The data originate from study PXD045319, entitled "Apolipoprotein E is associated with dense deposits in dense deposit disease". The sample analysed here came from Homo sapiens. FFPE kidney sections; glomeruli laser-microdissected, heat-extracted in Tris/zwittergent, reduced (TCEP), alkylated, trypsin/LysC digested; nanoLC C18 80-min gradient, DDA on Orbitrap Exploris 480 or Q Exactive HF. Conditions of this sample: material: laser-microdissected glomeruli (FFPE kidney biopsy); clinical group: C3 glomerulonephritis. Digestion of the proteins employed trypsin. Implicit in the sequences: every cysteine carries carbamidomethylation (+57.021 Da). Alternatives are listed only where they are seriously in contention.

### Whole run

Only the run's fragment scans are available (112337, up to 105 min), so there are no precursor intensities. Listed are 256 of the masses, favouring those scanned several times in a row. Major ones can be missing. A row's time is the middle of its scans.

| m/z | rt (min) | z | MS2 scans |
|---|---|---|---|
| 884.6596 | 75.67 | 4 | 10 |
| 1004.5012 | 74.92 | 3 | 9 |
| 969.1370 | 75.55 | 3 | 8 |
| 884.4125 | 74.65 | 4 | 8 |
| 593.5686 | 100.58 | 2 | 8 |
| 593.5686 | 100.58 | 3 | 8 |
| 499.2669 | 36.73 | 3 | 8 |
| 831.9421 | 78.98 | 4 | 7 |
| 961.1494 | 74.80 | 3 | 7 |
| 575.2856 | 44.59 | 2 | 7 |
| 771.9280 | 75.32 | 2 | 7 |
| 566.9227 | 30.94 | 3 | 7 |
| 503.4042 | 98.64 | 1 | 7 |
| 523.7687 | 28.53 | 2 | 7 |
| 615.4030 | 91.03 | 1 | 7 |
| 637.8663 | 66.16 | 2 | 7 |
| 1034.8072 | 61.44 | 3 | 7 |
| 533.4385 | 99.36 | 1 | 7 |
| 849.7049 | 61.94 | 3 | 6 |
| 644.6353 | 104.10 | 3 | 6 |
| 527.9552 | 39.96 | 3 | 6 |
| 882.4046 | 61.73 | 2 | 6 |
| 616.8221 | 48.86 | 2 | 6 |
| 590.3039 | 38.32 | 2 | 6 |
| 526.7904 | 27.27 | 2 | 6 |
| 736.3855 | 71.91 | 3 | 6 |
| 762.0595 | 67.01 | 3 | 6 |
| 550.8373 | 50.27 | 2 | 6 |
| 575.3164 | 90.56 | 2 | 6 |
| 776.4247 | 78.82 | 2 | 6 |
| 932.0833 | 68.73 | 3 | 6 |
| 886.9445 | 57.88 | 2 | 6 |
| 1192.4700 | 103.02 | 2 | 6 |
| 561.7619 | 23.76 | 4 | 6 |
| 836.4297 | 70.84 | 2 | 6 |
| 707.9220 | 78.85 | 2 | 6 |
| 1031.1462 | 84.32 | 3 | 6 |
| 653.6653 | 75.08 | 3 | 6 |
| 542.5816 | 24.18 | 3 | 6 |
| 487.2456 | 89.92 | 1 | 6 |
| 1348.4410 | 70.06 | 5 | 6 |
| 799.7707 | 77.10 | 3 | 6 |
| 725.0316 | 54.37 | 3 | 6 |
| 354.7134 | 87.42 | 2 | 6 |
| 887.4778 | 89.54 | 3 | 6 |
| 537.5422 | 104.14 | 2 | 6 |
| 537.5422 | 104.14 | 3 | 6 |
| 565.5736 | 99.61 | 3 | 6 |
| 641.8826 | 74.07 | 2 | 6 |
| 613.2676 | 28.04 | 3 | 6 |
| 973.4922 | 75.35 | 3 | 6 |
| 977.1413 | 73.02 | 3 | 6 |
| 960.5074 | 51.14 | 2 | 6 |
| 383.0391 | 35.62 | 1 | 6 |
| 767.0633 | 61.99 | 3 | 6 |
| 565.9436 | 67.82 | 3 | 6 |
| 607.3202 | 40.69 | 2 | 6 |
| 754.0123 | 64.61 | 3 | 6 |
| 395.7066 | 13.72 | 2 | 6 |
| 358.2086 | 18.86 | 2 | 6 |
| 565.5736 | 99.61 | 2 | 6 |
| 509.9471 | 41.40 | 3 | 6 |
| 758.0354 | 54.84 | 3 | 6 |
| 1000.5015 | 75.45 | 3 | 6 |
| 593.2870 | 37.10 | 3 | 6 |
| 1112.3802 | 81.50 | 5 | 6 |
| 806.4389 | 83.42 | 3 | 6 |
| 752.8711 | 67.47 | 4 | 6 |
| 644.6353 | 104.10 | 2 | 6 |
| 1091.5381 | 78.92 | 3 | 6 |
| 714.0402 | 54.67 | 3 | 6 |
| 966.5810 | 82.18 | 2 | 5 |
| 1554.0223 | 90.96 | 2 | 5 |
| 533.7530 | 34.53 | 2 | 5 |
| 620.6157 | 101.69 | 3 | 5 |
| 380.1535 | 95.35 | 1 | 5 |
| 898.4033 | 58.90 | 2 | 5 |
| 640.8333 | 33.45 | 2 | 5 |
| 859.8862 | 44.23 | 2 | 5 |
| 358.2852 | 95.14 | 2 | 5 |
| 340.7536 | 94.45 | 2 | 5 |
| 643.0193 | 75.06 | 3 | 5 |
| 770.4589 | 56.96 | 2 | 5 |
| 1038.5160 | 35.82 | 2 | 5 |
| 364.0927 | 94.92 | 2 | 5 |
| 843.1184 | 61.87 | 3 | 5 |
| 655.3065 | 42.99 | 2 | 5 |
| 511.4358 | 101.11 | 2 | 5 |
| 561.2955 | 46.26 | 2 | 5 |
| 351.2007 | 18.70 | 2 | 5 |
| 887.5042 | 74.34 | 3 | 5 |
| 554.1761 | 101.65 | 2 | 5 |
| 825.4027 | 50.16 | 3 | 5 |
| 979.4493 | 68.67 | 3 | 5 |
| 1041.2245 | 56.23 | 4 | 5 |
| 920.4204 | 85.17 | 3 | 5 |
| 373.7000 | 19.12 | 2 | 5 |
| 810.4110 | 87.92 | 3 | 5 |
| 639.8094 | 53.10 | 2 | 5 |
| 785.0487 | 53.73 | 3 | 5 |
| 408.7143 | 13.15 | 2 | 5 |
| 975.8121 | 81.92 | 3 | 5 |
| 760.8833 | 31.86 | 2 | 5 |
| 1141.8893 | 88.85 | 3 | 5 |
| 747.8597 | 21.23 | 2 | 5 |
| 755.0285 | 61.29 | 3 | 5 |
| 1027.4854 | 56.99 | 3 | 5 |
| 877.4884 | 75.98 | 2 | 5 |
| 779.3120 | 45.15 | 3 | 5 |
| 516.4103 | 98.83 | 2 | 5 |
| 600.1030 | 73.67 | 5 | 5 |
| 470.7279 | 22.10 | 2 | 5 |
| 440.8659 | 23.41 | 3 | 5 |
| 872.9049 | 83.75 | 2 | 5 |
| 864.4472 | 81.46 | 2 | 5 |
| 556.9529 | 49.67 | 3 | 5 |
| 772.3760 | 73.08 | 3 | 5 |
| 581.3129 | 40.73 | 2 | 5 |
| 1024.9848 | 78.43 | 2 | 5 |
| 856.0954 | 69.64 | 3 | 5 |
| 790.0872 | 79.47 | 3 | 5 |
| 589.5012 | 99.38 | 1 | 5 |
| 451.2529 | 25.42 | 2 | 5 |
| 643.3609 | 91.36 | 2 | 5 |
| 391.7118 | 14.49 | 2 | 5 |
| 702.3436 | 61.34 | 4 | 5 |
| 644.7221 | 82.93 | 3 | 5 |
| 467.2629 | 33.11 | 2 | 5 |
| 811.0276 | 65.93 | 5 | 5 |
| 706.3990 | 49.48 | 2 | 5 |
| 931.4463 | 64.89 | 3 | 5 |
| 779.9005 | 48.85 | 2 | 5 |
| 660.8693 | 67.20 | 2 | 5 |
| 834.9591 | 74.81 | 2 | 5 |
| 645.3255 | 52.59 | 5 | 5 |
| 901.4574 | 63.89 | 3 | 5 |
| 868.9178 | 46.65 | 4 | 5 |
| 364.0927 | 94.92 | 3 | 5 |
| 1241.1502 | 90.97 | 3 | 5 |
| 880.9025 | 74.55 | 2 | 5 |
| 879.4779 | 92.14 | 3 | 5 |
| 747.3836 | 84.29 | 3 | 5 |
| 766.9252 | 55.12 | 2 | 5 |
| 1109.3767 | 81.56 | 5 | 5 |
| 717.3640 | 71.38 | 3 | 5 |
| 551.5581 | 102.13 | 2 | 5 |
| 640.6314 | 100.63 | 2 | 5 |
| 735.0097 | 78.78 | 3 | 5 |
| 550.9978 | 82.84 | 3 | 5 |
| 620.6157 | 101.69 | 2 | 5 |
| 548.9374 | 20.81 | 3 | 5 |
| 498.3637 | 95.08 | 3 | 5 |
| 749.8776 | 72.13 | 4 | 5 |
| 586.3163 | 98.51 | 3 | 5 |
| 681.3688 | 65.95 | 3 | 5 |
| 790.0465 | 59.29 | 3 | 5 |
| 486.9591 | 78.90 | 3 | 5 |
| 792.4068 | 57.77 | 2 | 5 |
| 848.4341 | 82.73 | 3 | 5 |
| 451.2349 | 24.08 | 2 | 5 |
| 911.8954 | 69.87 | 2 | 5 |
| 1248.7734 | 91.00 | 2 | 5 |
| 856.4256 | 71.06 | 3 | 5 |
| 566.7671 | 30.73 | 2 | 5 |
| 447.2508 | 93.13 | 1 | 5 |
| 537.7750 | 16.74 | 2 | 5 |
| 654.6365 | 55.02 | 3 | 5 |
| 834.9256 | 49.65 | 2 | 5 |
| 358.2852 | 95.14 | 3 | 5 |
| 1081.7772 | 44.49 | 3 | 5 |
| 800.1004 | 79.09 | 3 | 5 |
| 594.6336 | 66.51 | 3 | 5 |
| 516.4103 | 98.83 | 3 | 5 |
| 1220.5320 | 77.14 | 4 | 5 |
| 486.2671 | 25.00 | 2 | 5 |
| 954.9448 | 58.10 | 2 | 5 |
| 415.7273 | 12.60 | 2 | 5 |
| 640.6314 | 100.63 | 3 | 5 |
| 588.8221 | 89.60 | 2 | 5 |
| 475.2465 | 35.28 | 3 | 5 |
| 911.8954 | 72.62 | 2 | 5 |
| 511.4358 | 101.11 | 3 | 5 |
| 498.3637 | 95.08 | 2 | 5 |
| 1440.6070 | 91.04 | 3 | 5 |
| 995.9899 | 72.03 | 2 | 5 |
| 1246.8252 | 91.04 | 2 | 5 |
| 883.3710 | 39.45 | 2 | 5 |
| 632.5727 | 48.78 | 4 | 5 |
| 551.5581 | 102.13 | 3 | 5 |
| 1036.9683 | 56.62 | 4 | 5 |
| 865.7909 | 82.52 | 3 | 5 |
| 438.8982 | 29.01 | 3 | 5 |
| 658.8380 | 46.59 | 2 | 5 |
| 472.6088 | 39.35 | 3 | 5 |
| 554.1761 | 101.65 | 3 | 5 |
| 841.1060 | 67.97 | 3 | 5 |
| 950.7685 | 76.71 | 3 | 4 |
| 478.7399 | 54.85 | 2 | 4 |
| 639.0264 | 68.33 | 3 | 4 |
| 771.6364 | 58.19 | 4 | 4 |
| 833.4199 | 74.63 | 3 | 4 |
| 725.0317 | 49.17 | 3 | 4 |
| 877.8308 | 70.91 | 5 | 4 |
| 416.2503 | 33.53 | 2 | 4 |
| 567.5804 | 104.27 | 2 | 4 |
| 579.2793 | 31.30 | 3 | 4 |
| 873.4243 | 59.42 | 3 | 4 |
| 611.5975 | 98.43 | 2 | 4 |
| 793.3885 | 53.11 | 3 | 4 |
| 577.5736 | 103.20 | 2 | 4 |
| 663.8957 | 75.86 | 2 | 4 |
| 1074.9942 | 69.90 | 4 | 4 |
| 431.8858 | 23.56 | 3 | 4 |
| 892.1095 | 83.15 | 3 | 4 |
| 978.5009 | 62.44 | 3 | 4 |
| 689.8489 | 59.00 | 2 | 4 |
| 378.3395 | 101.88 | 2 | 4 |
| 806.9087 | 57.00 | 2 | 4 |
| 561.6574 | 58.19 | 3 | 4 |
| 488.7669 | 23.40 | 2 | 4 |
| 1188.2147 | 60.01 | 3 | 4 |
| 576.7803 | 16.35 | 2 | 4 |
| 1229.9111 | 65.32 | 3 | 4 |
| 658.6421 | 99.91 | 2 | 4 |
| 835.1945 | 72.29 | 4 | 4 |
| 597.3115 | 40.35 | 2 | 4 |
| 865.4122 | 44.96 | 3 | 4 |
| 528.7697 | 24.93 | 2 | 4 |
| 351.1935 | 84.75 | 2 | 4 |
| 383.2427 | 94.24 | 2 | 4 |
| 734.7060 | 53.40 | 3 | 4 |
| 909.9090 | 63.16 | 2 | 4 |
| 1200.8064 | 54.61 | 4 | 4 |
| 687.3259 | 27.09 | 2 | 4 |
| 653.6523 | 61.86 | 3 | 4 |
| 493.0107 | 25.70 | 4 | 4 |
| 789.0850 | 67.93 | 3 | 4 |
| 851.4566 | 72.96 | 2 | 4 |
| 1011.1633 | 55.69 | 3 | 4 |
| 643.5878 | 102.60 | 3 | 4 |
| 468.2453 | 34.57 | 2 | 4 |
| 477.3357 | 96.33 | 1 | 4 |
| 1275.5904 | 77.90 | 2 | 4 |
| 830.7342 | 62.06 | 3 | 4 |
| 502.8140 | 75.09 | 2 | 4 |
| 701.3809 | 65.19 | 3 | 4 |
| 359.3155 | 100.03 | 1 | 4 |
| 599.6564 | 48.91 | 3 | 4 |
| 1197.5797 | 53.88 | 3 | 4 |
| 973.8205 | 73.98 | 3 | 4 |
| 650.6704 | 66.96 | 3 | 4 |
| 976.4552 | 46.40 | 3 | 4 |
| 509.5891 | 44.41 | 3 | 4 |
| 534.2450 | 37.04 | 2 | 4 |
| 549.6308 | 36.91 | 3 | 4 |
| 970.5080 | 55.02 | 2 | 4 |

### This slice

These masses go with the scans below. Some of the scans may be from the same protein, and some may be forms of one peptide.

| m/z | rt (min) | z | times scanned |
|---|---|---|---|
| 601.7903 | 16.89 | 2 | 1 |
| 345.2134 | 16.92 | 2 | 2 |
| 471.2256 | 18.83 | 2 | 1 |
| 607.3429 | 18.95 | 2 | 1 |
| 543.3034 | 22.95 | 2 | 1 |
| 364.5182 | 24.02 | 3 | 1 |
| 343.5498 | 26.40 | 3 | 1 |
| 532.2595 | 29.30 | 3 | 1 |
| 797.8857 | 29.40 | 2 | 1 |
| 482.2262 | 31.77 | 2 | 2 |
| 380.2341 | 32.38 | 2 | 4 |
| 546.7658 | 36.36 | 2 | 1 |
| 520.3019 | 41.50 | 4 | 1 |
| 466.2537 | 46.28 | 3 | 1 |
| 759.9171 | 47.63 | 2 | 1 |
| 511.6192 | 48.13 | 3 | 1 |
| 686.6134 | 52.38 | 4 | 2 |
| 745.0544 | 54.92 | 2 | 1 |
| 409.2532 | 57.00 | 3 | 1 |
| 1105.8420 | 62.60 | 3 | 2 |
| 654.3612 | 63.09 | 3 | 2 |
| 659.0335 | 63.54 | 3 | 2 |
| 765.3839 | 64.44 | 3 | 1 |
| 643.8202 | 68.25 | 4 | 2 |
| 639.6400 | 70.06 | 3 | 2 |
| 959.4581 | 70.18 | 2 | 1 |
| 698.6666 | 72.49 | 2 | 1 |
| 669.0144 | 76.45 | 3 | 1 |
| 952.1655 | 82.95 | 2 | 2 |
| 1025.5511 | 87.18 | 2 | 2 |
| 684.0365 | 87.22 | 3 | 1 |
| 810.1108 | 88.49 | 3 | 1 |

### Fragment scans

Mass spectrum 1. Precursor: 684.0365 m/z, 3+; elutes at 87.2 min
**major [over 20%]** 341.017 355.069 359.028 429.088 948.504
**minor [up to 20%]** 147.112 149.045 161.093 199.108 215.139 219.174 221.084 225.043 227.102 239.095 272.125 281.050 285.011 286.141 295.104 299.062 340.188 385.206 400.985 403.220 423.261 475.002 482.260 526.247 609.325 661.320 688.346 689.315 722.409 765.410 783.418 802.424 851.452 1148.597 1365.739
Putative peptide: TSTILGDITSIPELADYIK (confidence 99%)
Protein: Fermitin family homolog 2 (FERMT2, Q96AC1)
Assignments:
- y8+, 948.504
- y6+, 722.409
- y7+, 851.452
- int. PELADY, 689.315
- b7+, 688.346
- int. PELAD, 526.247
- b4-H2O+, 385.206
- y5+, 609.325
- b4+, 403.220
- b3-H2O+, 272.125
- y1+, 147.112
- y3+, 423.261
- int. LGD, 286.141
- a2+, 161.093
- int. IPE, 340.188
- b8-H2O+, 783.418

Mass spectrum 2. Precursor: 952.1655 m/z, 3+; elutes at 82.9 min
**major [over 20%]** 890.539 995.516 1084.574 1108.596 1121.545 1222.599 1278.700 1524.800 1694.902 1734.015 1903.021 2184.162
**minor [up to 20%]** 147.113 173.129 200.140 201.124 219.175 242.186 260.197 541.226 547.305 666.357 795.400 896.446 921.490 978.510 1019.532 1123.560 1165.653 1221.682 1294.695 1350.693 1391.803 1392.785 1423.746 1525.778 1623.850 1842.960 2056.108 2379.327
Putative peptide: LSENNIQTIFAVTEEFQPVYK[Methyl]ELK (confidence 75%) / LSENNIQTIFAVTEEFQPVYKE[Methyl]LK (confidence 10%)
Too few site-determining ions to place the modification firmly.
Protein: Integrin beta-1 (ITGB1, P05556)
Assignments, assuming the first:
- y7+, 890.539
- b9-H2O+, 995.516
- y18+, 2184.162
- y12+, 1524.800
- y14+, 1694.902
- y13+, 1623.850
- y10+, 1294.695
- y17+, 2056.108
- y2+, 260.197
- y1+, 147.113
- y9+, 1165.653
- y11+, 1423.746
- b2+, 201.124
- b5-NH3+, 541.226
- y2-H2O+, 242.186
- y15++, 921.490
- a2+, 173.129
- y17-H2O++, 1019.532

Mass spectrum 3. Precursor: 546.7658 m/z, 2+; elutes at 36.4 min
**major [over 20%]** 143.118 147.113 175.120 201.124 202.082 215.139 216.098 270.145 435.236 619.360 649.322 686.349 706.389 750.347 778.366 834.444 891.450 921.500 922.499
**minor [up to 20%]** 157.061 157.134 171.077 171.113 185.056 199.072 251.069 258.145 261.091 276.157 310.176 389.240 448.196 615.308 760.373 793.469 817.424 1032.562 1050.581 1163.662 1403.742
Putative peptide: SNLEMEIEK (confidence 99%)
Protein: CD2-associated protein (CD2AP, Q9Y5K6)
Assignments:
- b2+, 202.082
- y1+, 147.113
- y5+, 649.322
- y7+, 891.450
- y6+, 778.366
- y2-H2O+, 258.145
- b2-NH3+, 185.056
- y2+, 276.157
- y3+, 389.240

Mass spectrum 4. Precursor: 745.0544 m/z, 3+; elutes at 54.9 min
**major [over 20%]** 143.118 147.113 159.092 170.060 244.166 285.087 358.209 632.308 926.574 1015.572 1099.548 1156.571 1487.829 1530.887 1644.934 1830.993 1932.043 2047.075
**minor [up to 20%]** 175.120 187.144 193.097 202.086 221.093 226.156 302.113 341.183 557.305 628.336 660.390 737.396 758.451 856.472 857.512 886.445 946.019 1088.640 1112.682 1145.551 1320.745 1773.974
Putative peptide: WDTGENPIYK[Methyl]SAVTTVVNPK (confidence 85%)
Protein: Integrin beta-1 (ITGB1, P05556)
Assignments:
- y18+, 1932.043
- immonium W, 159.092
- y14+, 1530.887
- y19+, 2047.075
- y2+, 244.166
- y17+, 1830.993
- y15+, 1644.934
- y10+, 1015.572
- y3+, 358.209
- y1+, 147.113
- b2+, 302.113
- y16+, 1773.974
- y8+, 857.512
- y12+, 1320.745
- y2-H2O+, 226.156
- y3-NH3+, 341.183

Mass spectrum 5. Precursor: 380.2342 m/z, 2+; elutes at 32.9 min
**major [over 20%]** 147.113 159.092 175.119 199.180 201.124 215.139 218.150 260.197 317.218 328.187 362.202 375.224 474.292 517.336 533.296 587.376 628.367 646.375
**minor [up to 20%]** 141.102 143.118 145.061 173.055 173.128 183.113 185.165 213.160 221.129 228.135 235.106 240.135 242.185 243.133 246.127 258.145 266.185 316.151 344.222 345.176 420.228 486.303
Putative peptide: IESIGLK (confidence 80%) / LEGSLLK (confidence 10%) / IESLGIK (confidence 10%)
Protein: PRA1 family protein 2 (PRAF2, O60831) (or a close relative)
Assignments, assuming the first:
- y6+, 646.375
- y2+, 260.197
- y1+, 147.113
- y5+, 517.336
- a2+, 215.139
- y3+, 317.218
- y6-H2O+, 628.367
- int. SIG, 258.145
- y2-H2O+, 242.185
- b2+, 243.133
- int. SIG-H2O, 240.135

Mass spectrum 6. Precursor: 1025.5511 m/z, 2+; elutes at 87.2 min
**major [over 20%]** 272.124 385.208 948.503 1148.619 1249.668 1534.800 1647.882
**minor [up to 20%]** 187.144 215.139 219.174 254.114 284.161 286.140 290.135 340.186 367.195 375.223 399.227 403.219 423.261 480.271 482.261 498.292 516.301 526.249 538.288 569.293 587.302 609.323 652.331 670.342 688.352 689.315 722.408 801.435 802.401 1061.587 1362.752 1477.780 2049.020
The same neutral mass as scan 1, at another charge and at about the same time. Recurring here: scan 1's b4+, b7+, y3+, y5+, y6+ and y8+.
Putative peptide: TSTILGDITSIPELADYIK (confidence 99%)
Protein: Fermitin family homolog 2 (FERMT2, Q96AC1)
Assignments:
- y8+, 948.503
- y14+, 1534.800
- y11+, 1249.668
- b3-H2O+, 272.124
- b4-H2O+, 385.208
- y15+, 1647.882
- y10+, 1148.619
- y12+, 1362.752
- y9+, 1061.587
- b4+, 403.219
- y13+, 1477.780
- int. PELAD, 526.249
- int. PELADY, 689.315
- b3+, 290.135
- y6+, 722.408
- y5+, 609.323
- a4+, 375.223
- y4+, 538.288
- int. TI, 215.139
- b7+, 688.352
- int. IPE, 340.186
- b5-H2O+, 498.292
- int. TI-CO, 187.144
- b7-H2O+, 670.342
- y3+, 423.261
- int. LGD, 286.140
- b8+, 801.435
- b5+, 516.301
- int. ILGD, 399.227

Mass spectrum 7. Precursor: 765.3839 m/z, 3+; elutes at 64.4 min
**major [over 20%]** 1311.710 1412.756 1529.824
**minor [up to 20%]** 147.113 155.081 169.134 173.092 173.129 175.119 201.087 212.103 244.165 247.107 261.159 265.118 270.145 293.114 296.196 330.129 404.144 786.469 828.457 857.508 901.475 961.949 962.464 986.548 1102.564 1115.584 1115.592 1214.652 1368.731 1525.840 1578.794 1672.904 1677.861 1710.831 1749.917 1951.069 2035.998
Putative peptide: AEEYEFLTPVEEAPK[Methyl]GMLAR (confidence 80%)
Protein: Rho GDP-dissociation inhibitor 1 (ARHGDIA, P52565), if the peptide is right
Assignments:
- y12+, 1311.710
- y13+, 1412.756
- b2+, 201.087
- y14+, 1525.840
- y15+, 1672.904
- a2+, 173.092
- y7+, 786.469
- y15-NH3++, 828.457
- b3+, 330.129
- y10+, 1115.584
- y8+, 857.508
- y1+, 175.119
- int. EY, 293.114
- int. EY-CO, 265.118
- y11+, 1214.652
- y9+, 986.548
- y16++, 901.475
- int. FL, 261.159

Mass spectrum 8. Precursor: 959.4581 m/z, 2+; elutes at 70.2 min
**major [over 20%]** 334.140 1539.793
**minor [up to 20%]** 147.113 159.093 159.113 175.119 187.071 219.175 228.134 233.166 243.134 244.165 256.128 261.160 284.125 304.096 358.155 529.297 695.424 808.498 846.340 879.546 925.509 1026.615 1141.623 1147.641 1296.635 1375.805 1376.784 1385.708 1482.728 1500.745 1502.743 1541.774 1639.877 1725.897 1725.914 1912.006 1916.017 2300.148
Putative peptide: DGMLDDDEFALANHLIK via the M+1 peak (confidence 90%)
Protein: EH domain-containing protein 3 (EHD3, Q9NZN3)
Assignments:
- b3+, 304.096
- y1+, 147.113
- y9+, 1026.615
- y13-H2O+, 1482.728
- y13+, 1500.745
- y8+, 879.546
- y6+, 695.424
- y7+, 808.498
- y12+, 1385.708

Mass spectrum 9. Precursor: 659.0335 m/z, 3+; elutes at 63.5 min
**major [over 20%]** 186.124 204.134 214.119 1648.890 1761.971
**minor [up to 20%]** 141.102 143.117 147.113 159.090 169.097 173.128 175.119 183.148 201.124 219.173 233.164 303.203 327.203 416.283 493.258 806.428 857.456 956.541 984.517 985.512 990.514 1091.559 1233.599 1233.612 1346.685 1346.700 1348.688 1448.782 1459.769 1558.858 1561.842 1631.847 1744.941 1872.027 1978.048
Putative peptide: NVLSLTNK[Methyl]GEVFNELVGK (confidence 85%)
Protein: Integrin beta-1 (ITGB1, P05556)
Assignments:
- a2+, 186.124
- y16+, 1761.971
- y15+, 1648.890
- b2+, 214.119
- y2+, 204.134
- y13+, 1448.782
- y3+, 303.203
- y1+, 147.113
- int. LS, 201.124
- y14+, 1561.842
- y10+, 1091.559
- y16-NH3+, 1744.941
- int. LS-CO, 173.128
- b3+, 327.203
- y15-NH3+, 1631.847
- y4+, 416.283

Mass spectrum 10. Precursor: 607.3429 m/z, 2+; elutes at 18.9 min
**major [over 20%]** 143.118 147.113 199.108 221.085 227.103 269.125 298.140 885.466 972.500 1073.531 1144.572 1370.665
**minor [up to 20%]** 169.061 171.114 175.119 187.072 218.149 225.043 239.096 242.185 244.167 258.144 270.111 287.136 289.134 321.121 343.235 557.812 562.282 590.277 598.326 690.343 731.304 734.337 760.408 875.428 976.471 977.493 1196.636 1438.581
Putative peptide: VK[Methyl]SPELQAEAK (confidence 90%)
Protein: Apolipoprotein A-II (APOA2, P02652)
Assignments:
- y9+, 972.500
- y1+, 147.113
- y8+, 885.466
- y2+, 218.149
- y10++, 557.812
- b2+, 242.185

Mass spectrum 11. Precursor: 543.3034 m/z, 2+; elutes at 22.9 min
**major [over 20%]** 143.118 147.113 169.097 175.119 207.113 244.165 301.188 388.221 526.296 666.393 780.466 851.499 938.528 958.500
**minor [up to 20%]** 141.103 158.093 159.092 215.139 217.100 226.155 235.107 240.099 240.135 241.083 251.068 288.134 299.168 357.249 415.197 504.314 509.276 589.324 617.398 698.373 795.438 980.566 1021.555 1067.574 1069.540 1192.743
Putative peptide: FSAYIK[Methyl]NTK (confidence 80%) / FSAYIKNTK[Methyl] (confidence 5%)
Too few site-determining ions to place the modification firmly.
Protein: Chloride intracellular channel protein 5 (CLIC5, Q9NZA1)
Assignments, assuming the first:
- y7+, 851.499
- y8+, 938.528
- y1+, 147.113
- a2+, 207.113
- y6+, 780.466
- b3-H2O+, 288.134
- y4+, 504.314
- b2-H2O+, 217.100
- b2+, 235.107
- y5+, 617.398

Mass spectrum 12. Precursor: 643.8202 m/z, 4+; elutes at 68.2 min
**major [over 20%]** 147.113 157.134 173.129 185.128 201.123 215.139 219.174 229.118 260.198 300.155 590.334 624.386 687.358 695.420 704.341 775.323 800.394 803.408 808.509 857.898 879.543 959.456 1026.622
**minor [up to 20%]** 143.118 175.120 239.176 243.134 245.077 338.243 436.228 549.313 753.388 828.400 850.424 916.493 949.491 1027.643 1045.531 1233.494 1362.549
Putative peptide: LADIDKDGMLDDDEFALANHLIK (confidence 99%)
Protein: EH domain-containing protein 3 (EHD3, Q9NZN3)
Assignments:
- y7+, 808.509
- y8+, 879.543
- y6+, 695.420
- a2+, 157.134
- int. DI-CO, 201.123
- b2+, 185.128
- y1+, 147.113
- b3+, 300.155
- y9+, 1026.622
- b9+, 959.456
- y2+, 260.198
- y5+, 624.386
- int. DI, 229.118
- b8+, 828.400
- int. LANH, 436.228
- int. DE, 245.077
- b7-H2O+, 753.388

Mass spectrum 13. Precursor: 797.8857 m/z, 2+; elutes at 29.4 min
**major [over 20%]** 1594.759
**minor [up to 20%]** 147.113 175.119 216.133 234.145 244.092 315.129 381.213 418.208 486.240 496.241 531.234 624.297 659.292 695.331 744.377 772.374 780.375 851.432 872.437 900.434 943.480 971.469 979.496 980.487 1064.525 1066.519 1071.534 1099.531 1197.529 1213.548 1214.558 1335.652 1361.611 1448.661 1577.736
Putative peptide: RMQDQLQAQDFSK (confidence 99%)
Protein: EH domain-containing protein 3 (EHD3, Q9NZN3)
Assignments:
- parent+, 1594.759
- b10+, 1214.558
- b7+, 900.434
- y2+, 234.145
- b4+, 531.234
- b6+, 772.374
- b8+, 971.469
- y3+, 381.213
- b5+, 659.292
- b9+, 1099.531
- y1+, 147.113
- y4+, 496.241
- b12+, 1448.661
- y6+, 695.331
- b10-NH3+, 1197.529
- a9+, 1071.534
- a8+, 943.480
- int. AQD, 315.129
- a6+, 744.377
- y5+, 624.297
- y2-H2O+, 216.133
- int. QD, 244.092
- b8++, 486.240
- a7+, 872.437

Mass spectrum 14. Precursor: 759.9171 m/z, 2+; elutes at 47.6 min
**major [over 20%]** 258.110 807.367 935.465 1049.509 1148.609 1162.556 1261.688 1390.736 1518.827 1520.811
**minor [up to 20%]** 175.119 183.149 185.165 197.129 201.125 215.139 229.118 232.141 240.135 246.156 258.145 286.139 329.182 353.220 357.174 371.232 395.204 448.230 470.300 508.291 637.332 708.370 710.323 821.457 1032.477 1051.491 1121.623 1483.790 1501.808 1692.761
Putative peptide: KELVNNLAEIYGR (confidence 99%)
Protein: EH domain-containing protein 3 (EHD3, Q9NZN3)
Assignments:
- parent+, 1518.827
- y11+, 1261.688
- y10+, 1148.609
- y12+, 1390.736
- y6+, 708.370
- y1+, 175.119
- y7+, 821.457
- b2-H2O+, 240.135
- y5+, 637.332
- b2+, 258.145
- y4+, 508.291
- b4+, 470.300
- y3+, 395.204
- b3+, 371.232
- y2+, 232.141
- b3-H2O+, 353.220

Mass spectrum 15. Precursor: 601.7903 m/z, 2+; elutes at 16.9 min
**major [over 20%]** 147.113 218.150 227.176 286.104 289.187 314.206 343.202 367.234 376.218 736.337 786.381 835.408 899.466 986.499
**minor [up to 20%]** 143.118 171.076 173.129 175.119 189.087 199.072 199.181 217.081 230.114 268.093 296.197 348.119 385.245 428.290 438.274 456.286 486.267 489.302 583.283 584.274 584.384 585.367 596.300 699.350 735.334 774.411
Putative peptide: DTSISCYK[Methyl]SK (confidence 80%) / DTSISCYKSK[Methyl] (confidence 5%)
Too few site-determining ions to place the modification firmly.
Protein: Fermitin family homolog 2 (FERMT2, Q96AC1)
Assignments, assuming the first:
- y6+, 786.381
- y8+, 986.499
- y1+, 147.113
- b3-H2O+, 286.104
- y7+, 899.466
- a2+, 189.087
- y5+, 699.350
- b2-H2O+, 199.072
- b2+, 217.081

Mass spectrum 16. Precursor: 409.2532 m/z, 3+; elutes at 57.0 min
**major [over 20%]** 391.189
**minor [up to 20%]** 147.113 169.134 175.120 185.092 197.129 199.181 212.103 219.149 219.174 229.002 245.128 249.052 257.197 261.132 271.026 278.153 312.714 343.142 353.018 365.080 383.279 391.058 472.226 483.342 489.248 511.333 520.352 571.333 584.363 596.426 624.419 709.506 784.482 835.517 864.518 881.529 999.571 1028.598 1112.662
Putative peptide: LLRLQLPNMK (confidence 99%)
Protein: Fermitin family homolog 2 (FERMT2, Q96AC1)
Assignments:
- b5+, 624.419
- y4+, 489.248
- y9+, 1112.662
- y8+, 999.571
- a5+, 596.426
- y1+, 147.113
- int. LRLQ, 511.333
- a2+, 199.181
- y2+, 278.153
- y4++, 245.128
- int. PNM, 343.142
- b3+, 383.279
- y4-NH3+, 472.226
- b5++, 312.714

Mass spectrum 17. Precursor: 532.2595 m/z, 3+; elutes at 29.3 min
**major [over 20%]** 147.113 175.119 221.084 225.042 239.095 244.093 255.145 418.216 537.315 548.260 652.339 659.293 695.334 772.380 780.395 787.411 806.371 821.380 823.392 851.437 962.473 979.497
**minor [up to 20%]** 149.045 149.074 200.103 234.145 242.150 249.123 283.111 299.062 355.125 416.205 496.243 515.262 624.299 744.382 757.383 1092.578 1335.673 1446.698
The same neutral mass as scan 13, at another charge and at about the same time. The peaks in common include that scan's b5+, b6+, y1+, y2+, y4+, y5+ and y6+.
Putative peptide: RMQDQLQAQDFSK (confidence 99%)
Protein: EH domain-containing protein 3 (EHD3, Q9NZN3)
Assignments:
- b5+, 659.293
- y6+, 695.334
- y7-NH3+, 806.371
- y7+, 823.392
- b6+, 772.380
- y1+, 147.113
- y4+, 496.243
- y5+, 624.299
- a6+, 744.382
- b3+, 416.205
- y2+, 234.145

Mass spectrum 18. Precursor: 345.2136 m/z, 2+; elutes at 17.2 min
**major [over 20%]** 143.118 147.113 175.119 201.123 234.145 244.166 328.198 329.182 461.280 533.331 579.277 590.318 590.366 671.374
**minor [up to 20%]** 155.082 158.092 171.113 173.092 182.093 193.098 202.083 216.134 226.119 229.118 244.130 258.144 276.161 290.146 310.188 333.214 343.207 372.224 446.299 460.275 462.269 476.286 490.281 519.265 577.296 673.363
Putative peptide: VSGIVSK (confidence 90%)
Protein: Isoform 5 of Zinc finger FYVE domain-containing protein 26 (ZFYVE26, Q68DK2-5)
Assignments:
- y1+, 147.113
- y2+, 234.145
- a3+, 216.134
- y3+, 333.214
- b3+, 244.130
- y4+, 446.299
- b3-H2O+, 226.119

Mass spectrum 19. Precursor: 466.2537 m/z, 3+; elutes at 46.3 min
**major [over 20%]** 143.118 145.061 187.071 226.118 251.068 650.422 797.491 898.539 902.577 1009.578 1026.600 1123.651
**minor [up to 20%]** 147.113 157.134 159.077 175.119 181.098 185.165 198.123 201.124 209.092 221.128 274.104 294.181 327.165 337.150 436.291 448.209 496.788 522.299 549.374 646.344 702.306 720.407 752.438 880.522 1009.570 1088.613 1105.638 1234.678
Putative peptide: SGEPQTFTLK[Methyl]FK (confidence 90%)
Protein: Integrin beta-1 (ITGB1, P05556)
Assignments:
- y9+, 1123.651
- y7+, 898.539
- b2+, 145.061
- int. PQ, 226.118
- y5+, 650.422
- y6+, 797.491
- y8+, 1026.600
- int. GE, 187.071
- y3+, 436.291
- y1+, 147.113
- y9-H2O+, 1105.638
- y4+, 549.374
- int. PQ-CO, 198.123
- b3+, 274.104
- int. PQT, 327.165
- y8-NH3+, 1009.570
- y10-H2O+, 1234.678
- int. GE-CO, 159.077
- y2+, 294.181
- y7-H2O+, 880.522

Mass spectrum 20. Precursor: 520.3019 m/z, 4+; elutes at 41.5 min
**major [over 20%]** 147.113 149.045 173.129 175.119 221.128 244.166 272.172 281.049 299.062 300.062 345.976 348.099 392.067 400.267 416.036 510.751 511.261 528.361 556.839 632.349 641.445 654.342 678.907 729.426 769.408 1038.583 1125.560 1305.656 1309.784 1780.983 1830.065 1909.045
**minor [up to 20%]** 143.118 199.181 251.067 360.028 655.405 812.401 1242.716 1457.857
Putative peptide: TFNIRHPEELSLLKKPR (confidence 98%)
Protein: Fermitin family homolog 2 (FERMT2, Q96AC1)
Assignments:
- y15+, 1830.065
- y11+, 1309.784
- a2+, 221.128
- y4+, 528.361
- y1+, 175.119
- y3+, 400.267
- b6+, 769.408
- y2+, 272.172
- y5+, 641.445
- b5+, 632.349

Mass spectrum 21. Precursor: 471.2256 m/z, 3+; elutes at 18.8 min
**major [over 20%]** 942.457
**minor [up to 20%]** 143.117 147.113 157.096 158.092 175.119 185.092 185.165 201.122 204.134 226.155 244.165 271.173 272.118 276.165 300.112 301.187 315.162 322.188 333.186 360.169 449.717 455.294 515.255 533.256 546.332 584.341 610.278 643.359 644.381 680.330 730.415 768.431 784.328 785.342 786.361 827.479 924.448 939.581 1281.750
Putative peptide: K[Methyl]GCPPDDIENPR (confidence 40%)
Protein: Integrin beta-1 (ITGB1, P05556), if the peptide is right
Assignments:
- y1+, 175.119
- y4+, 515.255
- b7+, 784.328
- b3+, 360.169
- y1-NH3+, 158.092
- b11-H2O++, 610.278

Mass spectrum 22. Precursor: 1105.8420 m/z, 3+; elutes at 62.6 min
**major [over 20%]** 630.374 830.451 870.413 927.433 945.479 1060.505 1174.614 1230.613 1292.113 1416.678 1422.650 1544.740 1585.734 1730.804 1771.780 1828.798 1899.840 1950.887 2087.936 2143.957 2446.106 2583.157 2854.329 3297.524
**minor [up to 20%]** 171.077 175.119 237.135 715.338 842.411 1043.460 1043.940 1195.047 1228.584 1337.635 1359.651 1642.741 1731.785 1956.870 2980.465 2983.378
Putative peptide: GGAFEGTLHGPFGHGYGEGAGEGIDDAEWVVAR (confidence 99%)
Protein: EH domain-containing protein 3 (EHD3, Q9NZN3)
Assignments:
- y24+, 2446.106
- y11+, 1230.613
- y13+, 1416.678
- y25+, 2583.157
- y9+, 1060.505
- y28+, 2854.329
- y15+, 1544.740
- y8+, 945.479
- b9+, 870.413
- y7+, 830.451
- b20+, 1899.840
- b15+, 1422.650
- y20+, 2087.936
- b10+, 927.433
- b19+, 1828.798
- y19+, 1950.887
- b18+, 1771.780
- b16+, 1585.734
- y17+, 1730.804
- y5+, 630.374
- y12+, 1359.651
- y29+, 2983.378
- b21+, 1956.870
- y1+, 175.119
- a9+, 842.411
- b8-H2O+, 715.338
- b17+, 1642.741
- y23++, 1195.047
- b22++, 1043.460
- b13+, 1228.584

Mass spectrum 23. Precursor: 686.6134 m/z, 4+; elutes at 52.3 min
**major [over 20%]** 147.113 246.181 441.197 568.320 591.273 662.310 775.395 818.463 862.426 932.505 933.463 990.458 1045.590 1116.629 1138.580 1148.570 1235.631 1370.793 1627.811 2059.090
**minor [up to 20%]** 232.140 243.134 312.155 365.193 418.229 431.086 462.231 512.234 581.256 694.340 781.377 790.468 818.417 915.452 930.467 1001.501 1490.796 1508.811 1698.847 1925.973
Putative peptide: RKPADLHNLAPGTHPPFLTFN[Deamidated]GDVK (confidence 85%)
Protein: Chloride intracellular channel protein 5 (CLIC5, Q9NZA1)
Assignments:
- y11+, 1235.631
- y6-H2O+, 662.310
- b10+, 1116.629
- b8+, 932.505
- y15+, 1627.811
- b5+, 568.320
- y10+, 1138.580
- b7+, 818.463
- b9+, 1045.590
- y2+, 246.181
- y1+, 147.113
- a7+, 790.468
- b14+, 1508.811
- y16+, 1698.847
- y18+, 1925.973
- b14-H2O+, 1490.796
- y4+, 418.229
- int. LHN, 365.193
- y7+, 781.377

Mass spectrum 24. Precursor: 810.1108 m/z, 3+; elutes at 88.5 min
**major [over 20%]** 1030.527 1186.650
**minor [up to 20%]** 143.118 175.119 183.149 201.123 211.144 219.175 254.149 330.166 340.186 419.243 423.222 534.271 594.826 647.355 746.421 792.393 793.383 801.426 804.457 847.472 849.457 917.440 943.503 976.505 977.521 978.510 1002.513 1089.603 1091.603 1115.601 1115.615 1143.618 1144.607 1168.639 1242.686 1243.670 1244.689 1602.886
Putative peptide: LSEIMEK[Methyl]GQLVPLETVLDMLR (confidence 75%) / LSEIME[Methyl]KGQLVPLETVLDMLR (confidence 10%)
Too few site-determining ions to place the modification firmly.
Protein: Adenylate kinase isoenzyme 1 (AK1, P00568)
Assignments, assuming the first:
- y10+, 1186.650
- b9+, 1030.527
- y7+, 847.472
- b10+, 1143.618
- y8+, 976.505
- b11+, 1242.686
- int. PL-CO, 183.149
- y9+, 1089.603
- y5+, 647.355
- int. PL, 211.144
- a10+, 1115.615
- y3+, 419.243
- y6+, 746.421
- int. PLE, 340.186
- y1+, 175.119
- b3+, 330.166
- b7++, 423.222
- y4+, 534.271
- y10-H2O+, 1168.639
- b2+, 201.123

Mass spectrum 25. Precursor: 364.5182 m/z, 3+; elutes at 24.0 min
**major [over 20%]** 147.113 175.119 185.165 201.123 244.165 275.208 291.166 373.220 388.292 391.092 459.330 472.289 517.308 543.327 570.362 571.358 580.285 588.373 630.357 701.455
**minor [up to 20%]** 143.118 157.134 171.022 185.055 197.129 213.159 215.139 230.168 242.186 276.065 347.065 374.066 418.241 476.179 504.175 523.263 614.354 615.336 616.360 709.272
Putative peptide: CDDLEALKK (confidence 99%)
Protein: Integrin beta-1 (ITGB1, P05556)
Assignments:
- b3+, 391.092
- y1+, 147.113
- y4+, 459.330
- y2+, 275.208
- y5+, 588.373
- y5-H2O+, 570.362
- y6+, 701.455
- y3+, 388.292
- b2+, 276.065
- int. LK, 242.186
- b4+, 504.175
- y4++, 230.168
- a4+, 476.179

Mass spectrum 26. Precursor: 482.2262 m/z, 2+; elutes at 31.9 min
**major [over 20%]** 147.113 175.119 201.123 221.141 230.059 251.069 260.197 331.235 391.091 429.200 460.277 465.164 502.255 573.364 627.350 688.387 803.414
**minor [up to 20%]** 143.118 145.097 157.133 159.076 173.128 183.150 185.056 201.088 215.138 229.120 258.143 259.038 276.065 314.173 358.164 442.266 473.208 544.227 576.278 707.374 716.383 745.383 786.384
Relative to scan 25, this peptide measures about 128.09 Da lighter. Shared peaks include that scan's b2+, b3+ and y1+. Moved by the same mass: that scan's y3+ to 260.197 (y2+ here), y4+ to 331.235 (y3+ here), y5+ to 460.277 (y4+ here), y6+ to 573.364 (y5+ here).
Putative peptide: CDDLEALK (confidence 99%)
Protein: Integrin beta-1 (ITGB1, P05556)
Assignments:
- y1+, 147.113
- y7+, 803.414
- y6+, 688.387
- y3+, 331.235
- y4+, 460.277
- y2+, 260.197
- b3+, 391.091
- int. DL-CO, 201.123
- y5+, 573.364
- int. DLEA, 429.200
- b2+, 276.065
- y4-H2O+, 442.266
- int. LEA, 314.173
- int. DL, 229.120
- y7-NH3+, 786.384
- int. EA, 201.088
- int. DLE, 358.164

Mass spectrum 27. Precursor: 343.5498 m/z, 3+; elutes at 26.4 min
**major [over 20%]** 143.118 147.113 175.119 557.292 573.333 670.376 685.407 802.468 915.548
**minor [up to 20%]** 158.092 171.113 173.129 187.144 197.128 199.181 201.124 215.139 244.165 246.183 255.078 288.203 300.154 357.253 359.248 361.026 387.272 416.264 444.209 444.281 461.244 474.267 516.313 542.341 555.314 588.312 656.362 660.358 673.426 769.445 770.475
Putative peptide: LIK[Methyl]EGDIVK (confidence 60%) / ILK[Methyl]EGDLVK (confidence 20%) / LIKE[Methyl]GDIVK (confidence 5%)
Protein: ATP synthase F(1) complex subunit alpha, mitochondrial (ATP5F1A, P25705) (or a close relative)
Assignments, assuming the first:
- y1+, 147.113
- y8+, 915.548
- b6+, 670.376
- y7+, 802.468
- a2+, 199.181
- int. K[Methyl]EGD, 444.209
- y6+, 660.358
- y2+, 246.183

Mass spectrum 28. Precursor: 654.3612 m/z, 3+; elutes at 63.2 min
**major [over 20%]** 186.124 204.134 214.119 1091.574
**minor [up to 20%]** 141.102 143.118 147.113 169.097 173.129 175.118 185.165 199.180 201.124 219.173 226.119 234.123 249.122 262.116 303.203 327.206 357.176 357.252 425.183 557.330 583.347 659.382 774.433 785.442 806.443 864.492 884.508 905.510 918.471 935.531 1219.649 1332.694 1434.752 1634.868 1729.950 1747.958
Relative to scan 9, the neutral mass is about 14.02 Da lighter. The peaks in common include scan 9's b2+, b3+, y1+, y2+, y3+ and y10+. Shifted by that mass: scan 9's y13+ to 1434.752, y15+ to 1634.868, y16+ to 1747.958.
Putative peptide: NVLSLTNKGEVFNELVGK (confidence 99%)
Protein: Integrin beta-1 (ITGB1, P05556)
Assignments:
- a2+, 186.124
- b2+, 214.119
- y10+, 1091.574
- y2+, 204.134
- y1+, 147.113
- int. LS, 201.124
- int. LS-CO, 173.129
- y3+, 303.203
- y16+, 1747.958
- y7+, 806.443
- y15+, 1634.868
- y13+, 1434.752
- y8+, 905.510
- b3+, 327.206
- y16-H2O+, 1729.950
- y14++, 774.433
- int. NEL, 357.176

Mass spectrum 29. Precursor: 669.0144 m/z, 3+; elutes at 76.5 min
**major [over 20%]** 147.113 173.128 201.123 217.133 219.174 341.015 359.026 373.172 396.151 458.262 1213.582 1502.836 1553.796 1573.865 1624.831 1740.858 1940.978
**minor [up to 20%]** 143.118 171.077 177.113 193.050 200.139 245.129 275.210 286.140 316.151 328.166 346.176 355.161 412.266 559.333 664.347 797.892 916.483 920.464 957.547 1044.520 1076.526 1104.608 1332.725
Putative peptide: ESNTAGIDIFSK[Methyl]FSAYIK (confidence 35%)
Protein: Chloride intracellular channel protein 5 (CLIC5, Q9NZA1), if the peptide is right
Assignments:
- y13+, 1502.836
- y14+, 1573.865
- y1+, 147.113
- y11+, 1332.725
- y9+, 1104.608
- y8+, 957.547

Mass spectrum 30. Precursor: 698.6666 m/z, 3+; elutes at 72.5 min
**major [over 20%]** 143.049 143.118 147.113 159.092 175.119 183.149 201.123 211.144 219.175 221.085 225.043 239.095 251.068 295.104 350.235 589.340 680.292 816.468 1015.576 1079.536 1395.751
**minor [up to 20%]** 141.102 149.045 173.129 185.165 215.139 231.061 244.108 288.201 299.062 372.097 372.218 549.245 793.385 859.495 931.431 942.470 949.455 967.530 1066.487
Putative peptide: DDLENVK[Methyl]SLGTDLMNEMR (confidence 25%)
Protein: Integrin beta-1 (ITGB1, P05556), if the peptide is right
Assignments:
- y1+, 175.119
- y5+, 680.292
- b2+, 231.061
- y4+, 549.245

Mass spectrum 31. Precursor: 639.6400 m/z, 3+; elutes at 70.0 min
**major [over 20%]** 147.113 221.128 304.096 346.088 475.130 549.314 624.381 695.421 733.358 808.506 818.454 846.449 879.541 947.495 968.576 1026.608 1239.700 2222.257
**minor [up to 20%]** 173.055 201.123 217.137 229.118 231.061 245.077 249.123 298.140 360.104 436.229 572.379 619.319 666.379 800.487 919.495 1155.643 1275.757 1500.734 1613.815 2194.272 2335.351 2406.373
Relative to scan 12, the neutral mass is about 655.35 Da lighter. Recurring here: that scan's y1+, y5+, y6+, y7+, y8+ and y9+. Shifted by that mass: scan 12's b9+ to 304.096 (b3+ here).
Putative peptide: DGMLDDDEFALANHLIK (confidence 99%)
Protein: EH domain-containing protein 3 (EHD3, Q9NZN3)
Assignments:
- y8+, 879.541
- y6+, 695.421
- y7+, 808.506
- y9+, 1026.608
- y1+, 147.113
- b3+, 304.096
- int. DDD, 346.088
- y5+, 624.381
- int. DDDE, 475.130
- b2+, 173.055
- int. LANH, 436.229
- y14+, 1613.815
- y13+, 1500.734
- y10+, 1155.643
- int. DDE, 360.104

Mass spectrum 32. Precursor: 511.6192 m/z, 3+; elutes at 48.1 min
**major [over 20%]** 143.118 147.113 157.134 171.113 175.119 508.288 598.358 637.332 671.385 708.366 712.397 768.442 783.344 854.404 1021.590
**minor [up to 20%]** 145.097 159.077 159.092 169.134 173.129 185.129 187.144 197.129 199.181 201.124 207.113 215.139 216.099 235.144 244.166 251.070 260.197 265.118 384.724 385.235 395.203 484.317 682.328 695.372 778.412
Against scan 14, this peptide measures about 14.02 Da heavier. The peaks in common include scan 14's y1+, y3+, y4+, y5+ and y6+. Shifted by that mass: scan 14's b4+ to 484.317.
Putative peptide: K[Methyl]ELVNNLAEIYGR (confidence 90%)
Protein: EH domain-containing protein 3 (EHD3, Q9NZN3)
Assignments:
- y6+, 708.366
- b6+, 712.397
- y5+, 637.332
- y1+, 175.119
- b5+, 598.358
- int. LA-CO, 157.134
- y4+, 508.288
- y3+, 395.203
- b6-NH3+, 695.372
- b4+, 484.317
- int. LA, 185.129
- a2+, 244.166

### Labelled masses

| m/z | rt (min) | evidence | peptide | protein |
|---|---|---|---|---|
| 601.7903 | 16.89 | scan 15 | DTSISCYK[Methyl]SK (site uncertain) | FERMT2 |
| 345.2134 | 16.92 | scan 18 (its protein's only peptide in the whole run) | VSGIVSK | ZFYVE26 (rests on one peptide) |
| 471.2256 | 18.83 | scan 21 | K[Methyl]GCPPDDIENPR (only a guess) | ITGB1, if the peptide is right |
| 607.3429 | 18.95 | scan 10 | VK[Methyl]SPELQAEAK | APOA2 |
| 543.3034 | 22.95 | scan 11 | FSAYIK[Methyl]NTK (site uncertain) | CLIC5 |
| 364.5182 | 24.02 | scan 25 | CDDLEALKK | ITGB1 |
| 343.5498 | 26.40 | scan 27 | LIK[Methyl]EGDIVK (site uncertain) | ATP5F1A (or a close relative) |
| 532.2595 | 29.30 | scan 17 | RMQDQLQAQDFSK | EHD3 |
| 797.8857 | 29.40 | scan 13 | RMQDQLQAQDFSK | EHD3 |
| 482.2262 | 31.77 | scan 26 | CDDLEALK | ITGB1 |
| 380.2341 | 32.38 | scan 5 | IESIGLK (I or L uncertain) | PRAF2 (or a close relative) |
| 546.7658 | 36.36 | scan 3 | SNLEMEIEK | CD2AP |
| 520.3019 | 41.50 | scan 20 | TFNIRHPEELSLLKKPR | FERMT2 |
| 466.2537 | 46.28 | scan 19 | SGEPQTFTLK[Methyl]FK | ITGB1 |
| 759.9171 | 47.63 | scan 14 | KELVNNLAEIYGR | EHD3 |
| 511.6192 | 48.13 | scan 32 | K[Methyl]ELVNNLAEIYGR | EHD3 |
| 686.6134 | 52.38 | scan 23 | RKPADLHNLAPGTHPPFLTFN[Deamidated]GDVK | CLIC5 |
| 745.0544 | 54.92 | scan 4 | WDTGENPIYK[Methyl]SAVTTVVNPK | ITGB1 |
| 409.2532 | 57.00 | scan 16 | LLRLQLPNMK | FERMT2 |
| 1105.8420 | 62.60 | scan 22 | GGAFEGTLHGPFGHGYGEGAGEGIDDAEWVVAR | EHD3 |
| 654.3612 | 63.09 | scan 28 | NVLSLTNKGEVFNELVGK | ITGB1 |
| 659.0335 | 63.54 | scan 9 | NVLSLTNK[Methyl]GEVFNELVGK | ITGB1 |
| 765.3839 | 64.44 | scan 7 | AEEYEFLTPVEEAPK[Methyl]GMLAR (uncertain) | ARHGDIA, if the peptide is right |
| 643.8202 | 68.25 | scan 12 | LADIDKDGMLDDDEFALANHLIK | EHD3 |
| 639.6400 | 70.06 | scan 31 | DGMLDDDEFALANHLIK | EHD3 |
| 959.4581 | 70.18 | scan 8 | DGMLDDDEFALANHLIK via the M+1 peak | EHD3 |
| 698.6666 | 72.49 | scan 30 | DDLENVK[Methyl]SLGTDLMNEMR (only a guess) | ITGB1, if the peptide is right |
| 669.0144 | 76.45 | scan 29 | ESNTAGIDIFSK[Methyl]FSAYIK (only a guess) | CLIC5, if the peptide is right |
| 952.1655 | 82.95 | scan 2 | LSENNIQTIFAVTEEFQPVYK[Methyl]ELK (site uncertain) | ITGB1 |
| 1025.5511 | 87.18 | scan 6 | TSTILGDITSIPELADYIK | FERMT2 |
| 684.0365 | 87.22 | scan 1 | TSTILGDITSIPELADYIK | FERMT2 |
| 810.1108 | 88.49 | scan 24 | LSEIMEK[Methyl]GQLVPLETVLDMLR (site uncertain) | AK1 |

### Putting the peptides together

- Scans 1, 6, 15, 16 and 20: 4 peptides of Fermitin family homolog 2 (FERMT2, Q96AC1). These scans cover residues 98-107, 129-145, 362-380 and 401-410 of its 680 residues.
- Scans 2, 4, 9, 19, 25, 26 and 28: 6 peptides of Integrin beta-1 (ITGB1, P05556). These scans cover residues 64-72, 125-136, 221-238, 326-349 and 775-794 of its 798 residues. Scans 21 and 30 may belong here too.
- Scans 8, 12, 13, 14, 17, 22, 31 and 32: 5 peptides of EH domain-containing protein 3 (EHD3, Q9NZN3). These scans cover residues 329-341, 358-370, 411-443 and 487-509 of its 535 residues.
- Scans 11 and 23: 2 peptides of Chloride intracellular channel protein 5 (CLIC5, Q9NZA1). These scans cover residues 217-241 and 281-289 of its 410 residues. Scan 29 may belong here too.